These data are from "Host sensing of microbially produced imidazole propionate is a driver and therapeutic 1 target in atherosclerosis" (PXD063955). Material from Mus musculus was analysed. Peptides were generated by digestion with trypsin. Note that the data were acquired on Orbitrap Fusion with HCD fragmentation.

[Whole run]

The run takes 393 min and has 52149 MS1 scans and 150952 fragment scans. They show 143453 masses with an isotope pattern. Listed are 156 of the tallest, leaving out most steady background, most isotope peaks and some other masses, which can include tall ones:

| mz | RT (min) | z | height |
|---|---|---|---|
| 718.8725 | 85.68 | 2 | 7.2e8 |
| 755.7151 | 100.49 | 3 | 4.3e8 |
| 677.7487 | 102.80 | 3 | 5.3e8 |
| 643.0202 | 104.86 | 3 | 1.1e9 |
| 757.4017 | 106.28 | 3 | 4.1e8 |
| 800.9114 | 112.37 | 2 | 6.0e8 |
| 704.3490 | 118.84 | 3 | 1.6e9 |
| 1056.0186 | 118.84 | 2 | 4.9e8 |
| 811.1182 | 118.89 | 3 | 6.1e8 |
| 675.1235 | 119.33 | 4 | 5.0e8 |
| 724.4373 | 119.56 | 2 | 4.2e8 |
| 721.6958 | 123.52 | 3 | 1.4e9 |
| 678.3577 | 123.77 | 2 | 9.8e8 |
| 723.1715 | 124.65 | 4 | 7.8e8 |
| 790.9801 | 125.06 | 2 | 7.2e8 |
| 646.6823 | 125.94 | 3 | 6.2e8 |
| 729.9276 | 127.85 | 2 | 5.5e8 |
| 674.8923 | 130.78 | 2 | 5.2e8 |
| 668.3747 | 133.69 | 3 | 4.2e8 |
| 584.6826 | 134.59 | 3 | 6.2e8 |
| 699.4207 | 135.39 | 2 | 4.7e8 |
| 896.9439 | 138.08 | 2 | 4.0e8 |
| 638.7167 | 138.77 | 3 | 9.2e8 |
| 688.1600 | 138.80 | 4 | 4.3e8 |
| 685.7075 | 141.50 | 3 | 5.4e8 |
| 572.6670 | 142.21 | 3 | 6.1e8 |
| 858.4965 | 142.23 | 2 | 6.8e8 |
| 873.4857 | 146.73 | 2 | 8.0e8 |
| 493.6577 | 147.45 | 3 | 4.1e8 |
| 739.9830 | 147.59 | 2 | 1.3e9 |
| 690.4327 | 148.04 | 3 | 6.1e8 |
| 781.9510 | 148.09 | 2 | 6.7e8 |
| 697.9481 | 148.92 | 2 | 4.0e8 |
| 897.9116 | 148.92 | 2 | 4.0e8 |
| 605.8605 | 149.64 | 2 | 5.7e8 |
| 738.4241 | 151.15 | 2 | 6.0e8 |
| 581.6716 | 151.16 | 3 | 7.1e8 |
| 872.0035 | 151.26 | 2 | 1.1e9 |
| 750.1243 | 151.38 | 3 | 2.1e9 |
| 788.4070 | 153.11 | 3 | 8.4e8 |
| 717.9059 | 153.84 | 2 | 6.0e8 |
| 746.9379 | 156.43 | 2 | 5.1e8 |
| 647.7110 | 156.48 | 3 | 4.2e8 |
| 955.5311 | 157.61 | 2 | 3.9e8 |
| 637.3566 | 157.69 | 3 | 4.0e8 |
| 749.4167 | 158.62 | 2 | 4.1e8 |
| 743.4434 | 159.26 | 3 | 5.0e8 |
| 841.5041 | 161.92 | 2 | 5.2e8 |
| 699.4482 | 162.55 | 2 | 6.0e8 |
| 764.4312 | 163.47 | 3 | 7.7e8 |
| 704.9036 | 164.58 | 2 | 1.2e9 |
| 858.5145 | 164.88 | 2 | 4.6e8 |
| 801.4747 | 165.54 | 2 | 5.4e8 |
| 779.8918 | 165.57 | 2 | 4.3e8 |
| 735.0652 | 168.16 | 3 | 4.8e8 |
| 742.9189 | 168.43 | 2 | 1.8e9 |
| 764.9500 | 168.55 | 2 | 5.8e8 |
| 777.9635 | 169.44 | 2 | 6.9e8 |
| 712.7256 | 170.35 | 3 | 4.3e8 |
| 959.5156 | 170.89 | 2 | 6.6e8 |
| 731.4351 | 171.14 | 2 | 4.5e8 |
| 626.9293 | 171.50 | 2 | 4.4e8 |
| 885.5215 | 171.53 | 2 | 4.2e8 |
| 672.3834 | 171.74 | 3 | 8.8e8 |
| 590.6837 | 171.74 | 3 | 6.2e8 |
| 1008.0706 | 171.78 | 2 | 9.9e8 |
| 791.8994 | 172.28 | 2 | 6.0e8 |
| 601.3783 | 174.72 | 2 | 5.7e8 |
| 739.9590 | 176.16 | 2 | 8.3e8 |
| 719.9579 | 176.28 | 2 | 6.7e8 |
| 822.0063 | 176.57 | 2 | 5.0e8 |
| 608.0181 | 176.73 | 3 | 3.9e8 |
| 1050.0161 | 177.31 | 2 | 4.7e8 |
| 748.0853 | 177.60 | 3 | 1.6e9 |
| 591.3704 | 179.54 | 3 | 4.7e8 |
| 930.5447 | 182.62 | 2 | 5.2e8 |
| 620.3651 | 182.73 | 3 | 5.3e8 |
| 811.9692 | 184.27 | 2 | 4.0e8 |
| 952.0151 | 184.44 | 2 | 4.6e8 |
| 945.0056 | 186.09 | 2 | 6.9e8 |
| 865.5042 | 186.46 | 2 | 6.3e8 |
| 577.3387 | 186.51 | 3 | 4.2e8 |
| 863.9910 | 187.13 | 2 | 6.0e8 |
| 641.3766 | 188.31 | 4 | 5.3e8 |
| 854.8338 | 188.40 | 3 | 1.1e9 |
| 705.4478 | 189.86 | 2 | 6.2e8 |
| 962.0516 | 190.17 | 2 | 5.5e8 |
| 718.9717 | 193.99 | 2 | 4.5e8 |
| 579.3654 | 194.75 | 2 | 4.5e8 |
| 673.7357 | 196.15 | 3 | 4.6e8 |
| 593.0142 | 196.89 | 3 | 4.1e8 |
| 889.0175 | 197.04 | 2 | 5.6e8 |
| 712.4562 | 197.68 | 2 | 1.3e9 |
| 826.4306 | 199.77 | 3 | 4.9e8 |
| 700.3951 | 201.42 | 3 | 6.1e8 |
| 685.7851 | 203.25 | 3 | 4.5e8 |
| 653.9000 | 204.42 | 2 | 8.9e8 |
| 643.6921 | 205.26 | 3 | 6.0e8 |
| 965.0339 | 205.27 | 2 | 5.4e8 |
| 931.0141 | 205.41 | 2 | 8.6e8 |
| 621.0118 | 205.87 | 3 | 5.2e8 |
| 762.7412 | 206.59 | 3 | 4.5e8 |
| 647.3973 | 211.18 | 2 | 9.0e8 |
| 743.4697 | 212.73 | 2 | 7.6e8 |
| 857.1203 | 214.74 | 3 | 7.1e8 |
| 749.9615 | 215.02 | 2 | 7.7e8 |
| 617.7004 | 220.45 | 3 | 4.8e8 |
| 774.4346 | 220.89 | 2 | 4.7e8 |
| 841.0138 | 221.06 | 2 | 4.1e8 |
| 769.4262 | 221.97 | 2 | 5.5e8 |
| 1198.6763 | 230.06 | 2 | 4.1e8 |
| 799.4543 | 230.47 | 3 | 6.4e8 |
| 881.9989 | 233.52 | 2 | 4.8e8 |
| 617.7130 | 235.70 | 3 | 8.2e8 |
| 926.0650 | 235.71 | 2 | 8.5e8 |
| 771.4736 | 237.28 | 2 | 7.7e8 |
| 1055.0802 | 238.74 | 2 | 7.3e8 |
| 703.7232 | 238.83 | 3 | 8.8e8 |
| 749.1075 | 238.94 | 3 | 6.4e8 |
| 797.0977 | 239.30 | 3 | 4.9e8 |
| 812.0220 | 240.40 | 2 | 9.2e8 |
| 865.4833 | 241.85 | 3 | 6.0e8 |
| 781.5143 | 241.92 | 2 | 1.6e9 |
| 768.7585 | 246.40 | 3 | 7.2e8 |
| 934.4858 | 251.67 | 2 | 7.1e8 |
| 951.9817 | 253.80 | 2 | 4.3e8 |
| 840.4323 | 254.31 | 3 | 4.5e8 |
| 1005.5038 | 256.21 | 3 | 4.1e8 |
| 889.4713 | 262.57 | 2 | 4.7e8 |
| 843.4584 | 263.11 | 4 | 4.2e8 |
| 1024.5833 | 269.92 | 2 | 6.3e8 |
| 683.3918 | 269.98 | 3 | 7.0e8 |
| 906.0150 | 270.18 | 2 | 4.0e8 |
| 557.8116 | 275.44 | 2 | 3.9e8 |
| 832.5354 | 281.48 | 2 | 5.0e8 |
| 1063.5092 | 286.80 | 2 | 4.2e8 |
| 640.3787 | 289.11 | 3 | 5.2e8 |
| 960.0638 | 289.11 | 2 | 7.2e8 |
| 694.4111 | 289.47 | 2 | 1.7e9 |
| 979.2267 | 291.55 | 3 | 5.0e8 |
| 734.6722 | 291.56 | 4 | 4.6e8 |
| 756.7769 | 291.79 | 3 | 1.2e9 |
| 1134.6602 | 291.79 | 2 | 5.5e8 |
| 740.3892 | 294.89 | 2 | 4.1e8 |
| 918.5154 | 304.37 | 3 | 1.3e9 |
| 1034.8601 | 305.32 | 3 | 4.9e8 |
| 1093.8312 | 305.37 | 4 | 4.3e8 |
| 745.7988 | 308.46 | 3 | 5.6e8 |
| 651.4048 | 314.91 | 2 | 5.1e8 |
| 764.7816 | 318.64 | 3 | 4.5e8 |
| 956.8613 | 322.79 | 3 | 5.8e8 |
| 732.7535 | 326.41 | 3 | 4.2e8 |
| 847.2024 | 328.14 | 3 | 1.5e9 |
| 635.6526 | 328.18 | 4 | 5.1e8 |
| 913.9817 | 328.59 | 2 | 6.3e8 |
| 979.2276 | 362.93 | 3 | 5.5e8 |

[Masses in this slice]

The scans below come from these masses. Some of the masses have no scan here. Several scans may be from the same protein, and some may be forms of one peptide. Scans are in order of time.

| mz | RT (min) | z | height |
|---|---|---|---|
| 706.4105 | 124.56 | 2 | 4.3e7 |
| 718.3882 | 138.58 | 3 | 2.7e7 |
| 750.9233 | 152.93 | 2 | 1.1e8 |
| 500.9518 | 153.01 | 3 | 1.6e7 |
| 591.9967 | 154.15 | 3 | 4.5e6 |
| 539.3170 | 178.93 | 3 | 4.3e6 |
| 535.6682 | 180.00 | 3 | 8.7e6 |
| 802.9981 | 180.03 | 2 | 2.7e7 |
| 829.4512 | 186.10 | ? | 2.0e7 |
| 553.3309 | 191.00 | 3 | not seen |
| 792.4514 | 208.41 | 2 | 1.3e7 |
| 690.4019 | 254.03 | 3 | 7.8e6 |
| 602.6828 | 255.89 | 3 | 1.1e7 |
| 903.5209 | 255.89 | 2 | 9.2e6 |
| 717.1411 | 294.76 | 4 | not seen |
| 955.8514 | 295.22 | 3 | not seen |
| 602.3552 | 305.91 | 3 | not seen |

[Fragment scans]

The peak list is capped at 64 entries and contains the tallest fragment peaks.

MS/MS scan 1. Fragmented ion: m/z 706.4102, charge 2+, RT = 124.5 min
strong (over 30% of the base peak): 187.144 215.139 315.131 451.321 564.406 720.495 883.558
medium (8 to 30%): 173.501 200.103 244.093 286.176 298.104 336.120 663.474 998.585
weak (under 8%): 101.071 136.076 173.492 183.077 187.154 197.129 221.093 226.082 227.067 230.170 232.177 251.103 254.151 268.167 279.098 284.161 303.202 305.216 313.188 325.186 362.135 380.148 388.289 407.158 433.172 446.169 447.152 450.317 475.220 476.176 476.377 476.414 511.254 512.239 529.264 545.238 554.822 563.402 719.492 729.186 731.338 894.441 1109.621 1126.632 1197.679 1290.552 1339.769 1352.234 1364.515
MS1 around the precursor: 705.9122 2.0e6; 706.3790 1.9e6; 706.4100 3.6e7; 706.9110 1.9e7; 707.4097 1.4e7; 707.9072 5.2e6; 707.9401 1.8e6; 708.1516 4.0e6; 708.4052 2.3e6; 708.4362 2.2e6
Possible peptides: {"TIAQDYGVLK(tmtpro)": 0.99}
Fragment ions: 101.071 -> imm. Q, 136.076 -> imm. Y, 187.144 -> a2+, 197.129 -> b2-H2O+, 200.103 -> int. AQ, 215.139 -> b2+, 221.093 -> int. YG, 244.093 -> int. QD, 251.103 -> int. DY-CO, 268.167 -> b3-H2O+, 279.098 -> int. DY, 286.176 -> b3+, 305.216 -> tag ion, 313.188 -> int. IAQ, 315.131 -> int. AQD, 336.120 -> int. DYG, 407.158 -> int. QDY, 451.321 -> y1+, 511.254 -> b5-H2O+, 512.239 -> b5-NH3+, 529.264 -> b5+, 554.822 -> y7-H2O++, 564.406 -> y2+, 663.474 -> y3+, 720.495 -> y4+, 731.338 -> b7-H2O+, 883.558 -> y5+, 998.585 -> y6+, 1109.621 -> y7-NH3+, 1197.679 -> y8+

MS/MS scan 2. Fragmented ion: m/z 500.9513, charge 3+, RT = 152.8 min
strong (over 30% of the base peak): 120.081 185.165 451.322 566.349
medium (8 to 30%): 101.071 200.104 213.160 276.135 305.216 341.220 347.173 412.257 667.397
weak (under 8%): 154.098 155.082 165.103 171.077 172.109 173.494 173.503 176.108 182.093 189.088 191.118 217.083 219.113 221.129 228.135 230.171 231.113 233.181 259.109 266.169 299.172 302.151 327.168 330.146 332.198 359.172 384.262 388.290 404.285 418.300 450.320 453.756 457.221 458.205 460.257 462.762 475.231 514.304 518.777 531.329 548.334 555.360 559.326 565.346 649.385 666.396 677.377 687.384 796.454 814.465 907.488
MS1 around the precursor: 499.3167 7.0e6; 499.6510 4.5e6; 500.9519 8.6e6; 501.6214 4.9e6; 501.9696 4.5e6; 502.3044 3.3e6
Possible peptides: {"LVQAFQFTDK(tmtpro)": 0.99}
Fragment ions: 101.071 -> imm. Q, 120.081 -> imm. F, 172.109 -> int. QA-CO, 185.165 -> a2+, 189.088 -> int. TD-CO, 191.118 -> int. AF-CO, 200.104 -> int. QA, 213.160 -> b2+, 217.083 -> int. TD, 219.113 -> int. AF, 228.135 -> int. VQ, 276.135 -> int. FQ, 299.172 -> int. VQA, 305.216 -> tag ion, 341.220 -> b3+, 347.173 -> int. QAF, 384.262 -> a4+, 412.257 -> b4+, 451.322 -> y1+, 462.762 -> y5-H2O++, 475.231 -> int. QAFQ, 531.329 -> a5+, 548.334 -> y2-H2O+, 559.326 -> b5+, 566.349 -> y2+, 649.385 -> y3-H2O+, 667.397 -> y3+, 687.384 -> b6+, 796.454 -> y4-H2O+, 814.465 -> y4+

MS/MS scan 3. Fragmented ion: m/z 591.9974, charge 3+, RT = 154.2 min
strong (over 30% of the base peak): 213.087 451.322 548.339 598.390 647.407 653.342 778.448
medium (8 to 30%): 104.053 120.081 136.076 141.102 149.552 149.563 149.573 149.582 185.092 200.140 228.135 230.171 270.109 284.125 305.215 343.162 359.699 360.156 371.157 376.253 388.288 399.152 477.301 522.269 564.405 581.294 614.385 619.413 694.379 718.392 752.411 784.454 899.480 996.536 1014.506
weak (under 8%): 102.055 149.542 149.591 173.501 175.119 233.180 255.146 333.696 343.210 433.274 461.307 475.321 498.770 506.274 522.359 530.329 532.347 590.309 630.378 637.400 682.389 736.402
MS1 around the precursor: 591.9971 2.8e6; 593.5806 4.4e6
Possible peptides: {"(tmtpro)-ATAVMPDGQ(deam)FK(tmtpro)": 0.98}
Fragment ions: 104.053 -> imm. M, 120.081 -> imm. F, 185.092 -> int. PD-CO, 213.087 -> int. PD, 270.109 -> int. PDG, 305.215 -> tag ion, 376.253 -> b1+, 399.152 -> int. PDGQ(deam), 451.322 -> y1+, 477.301 -> b2+, 498.770 -> y6++, 530.329 -> b3-H2O+, 548.339 -> b3+, 598.390 -> y2+, 619.413 -> a4+, 647.407 -> b4+, 778.448 -> b5+, 784.454 -> y4+, 899.480 -> y5+, 996.536 -> y6+

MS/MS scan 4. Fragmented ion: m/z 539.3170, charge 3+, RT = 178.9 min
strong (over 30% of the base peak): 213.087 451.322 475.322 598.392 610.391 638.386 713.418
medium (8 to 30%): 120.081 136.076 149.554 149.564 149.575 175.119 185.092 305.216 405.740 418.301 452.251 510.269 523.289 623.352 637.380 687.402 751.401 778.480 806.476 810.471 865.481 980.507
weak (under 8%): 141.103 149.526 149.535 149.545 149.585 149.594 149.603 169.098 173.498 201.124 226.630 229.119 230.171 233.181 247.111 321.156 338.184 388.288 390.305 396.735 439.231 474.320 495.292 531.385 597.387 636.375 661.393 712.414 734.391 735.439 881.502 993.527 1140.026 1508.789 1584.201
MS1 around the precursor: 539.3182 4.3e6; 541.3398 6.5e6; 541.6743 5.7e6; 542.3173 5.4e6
Possible peptides: {"(tmtpro)-IGYPAPN(deam)FK(tmtpro)": 0.99}
Fragment ions: 120.081 -> imm. F, 136.076 -> imm. Y, 141.103 -> int. PA-CO, 169.098 -> int. PA, 185.092 -> int. PN(deam)-CO, 213.087 -> int. PN(deam), 305.216 -> tag ion, 390.305 -> a1+, 405.740 -> y4++, 418.301 -> b1+, 451.322 -> y1+, 475.322 -> b2+, 598.392 -> y2+, 610.391 -> a3+, 638.386 -> b3+, 713.418 -> y3+, 735.439 -> b4+, 778.480 -> a5+, 806.476 -> b5+, 810.471 -> y4+, 881.502 -> y5+

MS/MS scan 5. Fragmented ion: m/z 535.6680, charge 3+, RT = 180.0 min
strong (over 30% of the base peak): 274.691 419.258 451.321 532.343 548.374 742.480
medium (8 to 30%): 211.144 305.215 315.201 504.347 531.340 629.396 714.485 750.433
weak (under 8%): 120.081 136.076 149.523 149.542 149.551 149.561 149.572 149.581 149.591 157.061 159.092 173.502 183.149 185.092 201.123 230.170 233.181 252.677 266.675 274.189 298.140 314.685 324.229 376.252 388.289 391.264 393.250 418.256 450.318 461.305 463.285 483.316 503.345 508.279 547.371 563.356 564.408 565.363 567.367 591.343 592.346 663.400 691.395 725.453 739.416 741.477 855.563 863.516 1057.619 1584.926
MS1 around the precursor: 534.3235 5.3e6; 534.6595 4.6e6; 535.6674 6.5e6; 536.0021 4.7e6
Possible peptides: {"(tmtpro)-NIPLISDPK(tmtpro)": 0.99}
Fragment ions: 183.149 -> int. IP-CO, 201.123 -> int. IS, 211.144 -> int. IP, 274.691 -> y2++, 305.215 -> tag ion, 324.229 -> int. IPL, 391.264 -> a1+, 419.258 -> b1+, 451.321 -> y1+, 504.347 -> a2+, 532.343 -> b2+, 548.374 -> y2+, 629.396 -> b3+, 663.400 -> y3+, 714.485 -> a4+, 725.453 -> b4-NH3+, 742.480 -> b4+, 750.433 -> y4+, 855.563 -> b5+, 863.516 -> y5+, 1057.619 -> b7+

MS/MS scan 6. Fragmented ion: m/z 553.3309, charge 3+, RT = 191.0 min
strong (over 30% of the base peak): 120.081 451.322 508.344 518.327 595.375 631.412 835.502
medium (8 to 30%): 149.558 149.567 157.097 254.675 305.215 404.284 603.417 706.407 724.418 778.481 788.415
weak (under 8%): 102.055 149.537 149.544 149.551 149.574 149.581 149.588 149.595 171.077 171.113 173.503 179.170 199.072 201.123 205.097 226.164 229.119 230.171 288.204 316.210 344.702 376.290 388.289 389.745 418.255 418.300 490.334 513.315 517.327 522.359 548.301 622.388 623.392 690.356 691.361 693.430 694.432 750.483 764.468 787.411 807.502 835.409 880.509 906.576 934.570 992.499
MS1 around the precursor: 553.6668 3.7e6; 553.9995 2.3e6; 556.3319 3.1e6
Possible peptides: {"(tmtpro)-VNIFGVESGK(tmtpro)": 0.99}
Fragment ions: 102.055 -> imm. E, 120.081 -> imm. F, 157.097 -> int. GV, 201.123 -> int. VE-CO, 205.097 -> int. FG, 226.164 -> y1++, 229.119 -> int. VE, 254.675 -> y2++, 305.215 -> tag ion, 376.290 -> a1+, 404.284 -> b1+, 451.322 -> y1+, 490.334 -> a2+, 508.344 -> y2+, 518.327 -> b2+, 595.375 -> y3+, 603.417 -> a3+, 631.412 -> b3+, 706.407 -> y4-H2O+, 724.418 -> y4+, 750.483 -> a4+, 778.481 -> b4+, 807.502 -> a5+, 835.502 -> b5+, 880.509 -> y6+, 906.576 -> a6+, 934.570 -> b6+

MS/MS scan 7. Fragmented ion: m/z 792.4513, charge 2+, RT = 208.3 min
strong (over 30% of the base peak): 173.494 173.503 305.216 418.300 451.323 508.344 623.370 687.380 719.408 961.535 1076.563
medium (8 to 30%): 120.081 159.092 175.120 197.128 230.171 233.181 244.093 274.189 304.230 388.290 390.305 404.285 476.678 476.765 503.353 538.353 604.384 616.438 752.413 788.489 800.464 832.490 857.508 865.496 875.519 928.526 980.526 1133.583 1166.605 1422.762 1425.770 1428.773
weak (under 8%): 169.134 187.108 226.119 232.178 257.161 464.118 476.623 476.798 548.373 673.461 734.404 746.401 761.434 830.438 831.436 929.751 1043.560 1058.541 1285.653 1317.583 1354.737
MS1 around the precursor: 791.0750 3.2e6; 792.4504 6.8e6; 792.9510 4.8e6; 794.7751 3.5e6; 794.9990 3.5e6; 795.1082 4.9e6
Possible peptides: {"(tmtpro)-LWDLEN(deam)GK(tmtpro)": 0.99}
Fragment ions: 159.092 -> imm. W, 305.216 -> tag ion, 390.305 -> a1+, 418.300 -> b1+, 451.323 -> y1+, 508.344 -> y2+, 604.384 -> b2+, 623.370 -> y3+, 719.408 -> b3+, 734.404 -> y4-H2O+, 752.413 -> y4+, 832.490 -> b4+, 865.496 -> y5+, 961.535 -> b5+, 980.526 -> y6+, 1076.563 -> b6+, 1133.583 -> b7+, 1166.605 -> y7+

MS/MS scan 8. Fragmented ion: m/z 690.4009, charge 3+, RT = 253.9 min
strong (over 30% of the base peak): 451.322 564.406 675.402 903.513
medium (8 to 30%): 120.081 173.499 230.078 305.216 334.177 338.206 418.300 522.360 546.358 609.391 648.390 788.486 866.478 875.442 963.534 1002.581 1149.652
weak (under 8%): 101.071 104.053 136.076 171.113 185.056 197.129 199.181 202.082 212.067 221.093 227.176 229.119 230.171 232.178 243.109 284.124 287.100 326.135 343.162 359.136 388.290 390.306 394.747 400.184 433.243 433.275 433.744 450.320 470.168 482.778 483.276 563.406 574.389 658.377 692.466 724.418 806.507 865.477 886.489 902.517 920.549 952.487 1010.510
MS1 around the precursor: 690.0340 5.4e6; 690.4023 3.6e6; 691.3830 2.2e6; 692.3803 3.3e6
Possible peptides: {"(tmtpro)-LQEIDVFNNQLK(tmtpro)": 0.99}
Fragment ions: 101.071 -> imm. Q, 120.081 -> imm. F, 229.119 -> int. ID, 243.109 -> int. NQ, 305.216 -> tag ion, 390.306 -> a1+, 418.300 -> b1+, 451.322 -> y1+, 546.358 -> b2+, 564.406 -> y2+, 658.377 -> b3-NH3+, 675.402 -> b3+, 692.466 -> y3+, 788.486 -> b4+, 806.507 -> y4+, 886.489 -> b5-NH3+, 903.513 -> b5+, 920.549 -> y5+, 1002.581 -> b6+, 1149.652 -> b7+

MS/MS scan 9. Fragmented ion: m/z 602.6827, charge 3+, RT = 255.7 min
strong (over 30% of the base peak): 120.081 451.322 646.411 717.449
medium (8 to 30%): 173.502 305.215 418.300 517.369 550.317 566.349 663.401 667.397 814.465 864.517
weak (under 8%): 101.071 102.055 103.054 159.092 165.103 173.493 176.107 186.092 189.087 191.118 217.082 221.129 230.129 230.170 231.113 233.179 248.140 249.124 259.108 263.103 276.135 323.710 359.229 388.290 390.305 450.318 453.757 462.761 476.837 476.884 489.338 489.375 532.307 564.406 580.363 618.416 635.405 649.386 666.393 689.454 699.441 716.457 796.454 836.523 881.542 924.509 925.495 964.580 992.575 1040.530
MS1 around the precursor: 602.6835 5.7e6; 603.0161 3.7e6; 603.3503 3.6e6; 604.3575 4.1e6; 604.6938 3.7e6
Against scan 2, the neutral mass is about 305.19 Da heavier. Recurring here: that scan's y1+, y2+, y3+ and y4+. Moved by the same mass: that scan's b3+ to 646.411, b4+ to 717.449, b5+ to 864.517, b6+ to 992.575.
Possible peptides: {"(tmtpro)-LVQ(deam)AFQFTDK(tmtpro)": 0.99}
Fragment ions: 101.071 -> imm. Q, 120.081 -> imm. F, 189.087 -> int. TD-CO, 217.082 -> int. TD, 221.129 -> int. FT-CO, 231.113 -> int. FT-H2O, 248.140 -> int. FQ-CO, 249.124 -> int. FT, 276.135 -> int. FQ, 305.215 -> tag ion, 390.305 -> a1+, 418.300 -> b1+, 451.322 -> y1+, 462.761 -> y5-H2O++, 489.375 -> a2+, 517.369 -> b2+, 566.349 -> y2+, 618.416 -> a3+, 646.411 -> b3+, 649.386 -> y3-H2O+, 667.397 -> y3+, 689.454 -> a4+, 699.441 -> b4-H2O+, 717.449 -> b4+, 796.454 -> y4-H2O+, 814.465 -> y4+, 836.523 -> a5+, 864.517 -> b5+, 924.509 -> y5-H2O+, 925.495 -> y5-NH3+, 964.580 -> a6+, 992.575 -> b6+

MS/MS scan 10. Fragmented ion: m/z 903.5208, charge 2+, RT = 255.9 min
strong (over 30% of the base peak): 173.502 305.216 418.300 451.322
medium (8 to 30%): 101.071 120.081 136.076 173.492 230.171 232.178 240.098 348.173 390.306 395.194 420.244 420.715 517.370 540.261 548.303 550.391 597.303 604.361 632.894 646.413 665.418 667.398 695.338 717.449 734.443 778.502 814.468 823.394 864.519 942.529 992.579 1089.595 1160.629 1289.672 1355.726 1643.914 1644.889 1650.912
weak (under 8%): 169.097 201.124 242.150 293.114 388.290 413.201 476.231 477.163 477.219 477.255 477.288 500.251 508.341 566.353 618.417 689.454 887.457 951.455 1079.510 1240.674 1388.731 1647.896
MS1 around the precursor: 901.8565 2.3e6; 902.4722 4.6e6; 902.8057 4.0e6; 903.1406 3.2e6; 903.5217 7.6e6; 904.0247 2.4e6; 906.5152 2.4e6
Same neutral mass as scan 9, in a different charge state and at about the same time. The peaks in common include that scan's b3+, b4+, b5+, b6+, y1+, y2+, y3+ and y4+.
Possible peptides: {"(tmtpro)-LVQ(deam)AFQFTDK(tmtpro)": 0.99}
Fragment ions: 101.071 -> imm. Q, 120.081 -> imm. F, 305.216 -> tag ion, 390.306 -> a1+, 418.300 -> b1+, 451.322 -> y1+, 517.370 -> b2+, 566.353 -> y2+, 618.417 -> a3+, 646.413 -> b3+, 667.398 -> y3+, 689.454 -> a4+, 717.449 -> b4+, 814.468 -> y4+, 864.519 -> b5+, 942.529 -> y5+, 992.579 -> b6+, 1089.595 -> y6+, 1160.629 -> y7+, 1289.672 -> y8+, 1355.726 -> b9+, 1388.731 -> y9+

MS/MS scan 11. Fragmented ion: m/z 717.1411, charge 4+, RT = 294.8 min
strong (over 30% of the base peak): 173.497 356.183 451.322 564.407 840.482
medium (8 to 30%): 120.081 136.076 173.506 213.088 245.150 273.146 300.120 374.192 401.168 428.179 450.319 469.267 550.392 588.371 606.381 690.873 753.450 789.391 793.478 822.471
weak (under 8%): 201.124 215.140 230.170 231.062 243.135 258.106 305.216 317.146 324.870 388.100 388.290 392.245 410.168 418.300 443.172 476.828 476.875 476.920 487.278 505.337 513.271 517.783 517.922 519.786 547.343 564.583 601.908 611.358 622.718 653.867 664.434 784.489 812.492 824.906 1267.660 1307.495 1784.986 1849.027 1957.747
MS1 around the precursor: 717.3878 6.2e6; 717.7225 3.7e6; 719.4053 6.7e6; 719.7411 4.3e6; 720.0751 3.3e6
Possible peptides: {"(tmtpro)-SLTFSPDSQLLVTASDDGYIK(tmtpro)": 0.90}
Fragment ions: 120.081 -> imm. F, 136.076 -> imm. Y, 201.124 -> int. VT, 213.088 -> int. PD, 215.140 -> int. LT, 231.062 -> int. DD, 300.120 -> int. SPD, 305.216 -> tag ion, 392.245 -> b1+, 428.179 -> int. PDSQ, 451.322 -> y1+, 505.337 -> b2+, 564.407 -> y2+, 588.371 -> b3-H2O+, 606.381 -> b3+, 753.450 -> b4+, 784.489 -> y4+, 812.492 -> a5+, 822.471 -> b5-H2O+, 840.482 -> b5+, 1267.660 -> b9+

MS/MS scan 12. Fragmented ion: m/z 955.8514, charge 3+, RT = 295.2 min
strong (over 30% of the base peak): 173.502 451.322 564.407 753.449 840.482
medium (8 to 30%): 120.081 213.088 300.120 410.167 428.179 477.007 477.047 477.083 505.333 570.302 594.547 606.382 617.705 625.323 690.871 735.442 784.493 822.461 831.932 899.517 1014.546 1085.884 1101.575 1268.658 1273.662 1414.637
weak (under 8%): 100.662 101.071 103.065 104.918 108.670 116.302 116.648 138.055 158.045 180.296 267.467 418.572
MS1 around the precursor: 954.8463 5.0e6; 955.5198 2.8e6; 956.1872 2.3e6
The same neutral mass as scan 11, at another charge and at about the same time. Shared peaks include that scan's b2+, b3+, b4+, b5+, y1+, y2+ and y4+.
Possible peptides: {"(tmtpro)-SLTFSPDSQLLVTASDDGYIK(tmtpro)": 0.99}
Fragment ions: 101.071 -> imm. Q, 120.081 -> imm. F, 213.088 -> int. PD, 300.120 -> int. SPD, 428.179 -> int. PDSQ, 451.322 -> y1+, 505.333 -> b2+, 564.407 -> y2+, 606.382 -> b3+, 735.442 -> b4-H2O+, 753.449 -> b4+, 784.493 -> y4+, 840.482 -> b5+, 899.517 -> y5+, 1014.546 -> y6+, 1101.575 -> y7+, 1273.662 -> y9+

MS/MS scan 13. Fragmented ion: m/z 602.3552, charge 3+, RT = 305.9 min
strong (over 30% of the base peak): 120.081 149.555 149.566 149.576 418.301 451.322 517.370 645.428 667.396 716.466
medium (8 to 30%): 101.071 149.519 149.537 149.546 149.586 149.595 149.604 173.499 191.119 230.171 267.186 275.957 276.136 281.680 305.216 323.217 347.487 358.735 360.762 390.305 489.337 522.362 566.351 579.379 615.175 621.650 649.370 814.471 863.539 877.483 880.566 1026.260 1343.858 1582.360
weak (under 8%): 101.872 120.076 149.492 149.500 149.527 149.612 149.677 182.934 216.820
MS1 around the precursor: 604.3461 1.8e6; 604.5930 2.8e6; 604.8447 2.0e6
Against scan 2, the neutral mass is about 304.21 Da heavier. Shared peaks include that scan's y1+, y2+, y3+ and y4+. Moved by the same mass: that scan's b2+ to 517.370, b3+ to 645.428, b4+ to 716.466, b5+ to 863.539.
Possible peptides: {"(tmtpro)-LVQAFQFTDK(tmtpro)": 0.99}
Fragment ions: 101.071 -> imm. Q, 120.081 -> imm. F, 276.136 -> int. FQ, 305.216 -> tag ion, 390.305 -> a1+, 418.301 -> b1+, 451.322 -> y1+, 517.370 -> b2+, 566.351 -> y2+, 645.428 -> b3+, 667.396 -> y3+, 716.466 -> b4+, 814.471 -> y4+, 863.539 -> b5+

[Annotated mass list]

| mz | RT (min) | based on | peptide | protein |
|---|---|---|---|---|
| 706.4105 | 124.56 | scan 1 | TIAQDYGVLK(tmtpro) | Prdx1 |
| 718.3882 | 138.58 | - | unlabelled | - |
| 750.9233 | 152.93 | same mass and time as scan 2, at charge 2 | LVQAFQFTDK(tmtpro) | Prdx1 |
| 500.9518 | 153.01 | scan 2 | LVQAFQFTDK(tmtpro) | Prdx1 |
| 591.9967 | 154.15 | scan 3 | (tmtpro)-ATAVMPDGQ(deam)FK(tmtpro) | Prdx1 |
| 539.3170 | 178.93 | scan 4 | (tmtpro)-IGYPAPN(deam)FK(tmtpro) | Prdx1 |
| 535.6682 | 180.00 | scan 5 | (tmtpro)-NIPLISDPK(tmtpro) | Prdx1 |
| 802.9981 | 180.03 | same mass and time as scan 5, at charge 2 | (tmtpro)-NIPLISDPK(tmtpro) | Prdx1 |
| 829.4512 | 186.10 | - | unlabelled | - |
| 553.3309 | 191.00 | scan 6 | (tmtpro)-VNIFGVESGK(tmtpro) | Skic8 |
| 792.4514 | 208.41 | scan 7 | (tmtpro)-LWDLEN(deam)GK(tmtpro) | Skic8 |
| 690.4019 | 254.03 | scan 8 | (tmtpro)-LQEIDVFNNQLK(tmtpro) | Itsn1 |
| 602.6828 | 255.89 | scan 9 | (tmtpro)-LVQ(deam)AFQFTDK(tmtpro) | Prdx1 |
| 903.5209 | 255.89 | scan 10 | (tmtpro)-LVQ(deam)AFQFTDK(tmtpro) | Prdx1 |
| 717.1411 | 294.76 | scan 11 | (tmtpro)-SLTFSPDSQLLVTASDDGYIK(tmtpro) | Skic8 |
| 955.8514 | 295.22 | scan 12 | (tmtpro)-SLTFSPDSQLLVTASDDGYIK(tmtpro) | Skic8 |
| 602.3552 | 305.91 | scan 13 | (tmtpro)-LVQAFQFTDK(tmtpro) | Prdx1 |

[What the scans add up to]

- Scans 1, 2, 3, 4, 5, 9, 10 and 13: 5 peptides of Peroxiredoxin-1 (Prdx1, P35700). These scans cover residues 8-27, 101-109, 111-120 and 159-168 of its 199 residues.
- Scans 6, 7, 11 and 12: 3 peptides of Superkiller complex protein 8 (Skic8, Q9ERF3). These scans cover residues 90-97, 130-139 and 195-215 of its 305 residues.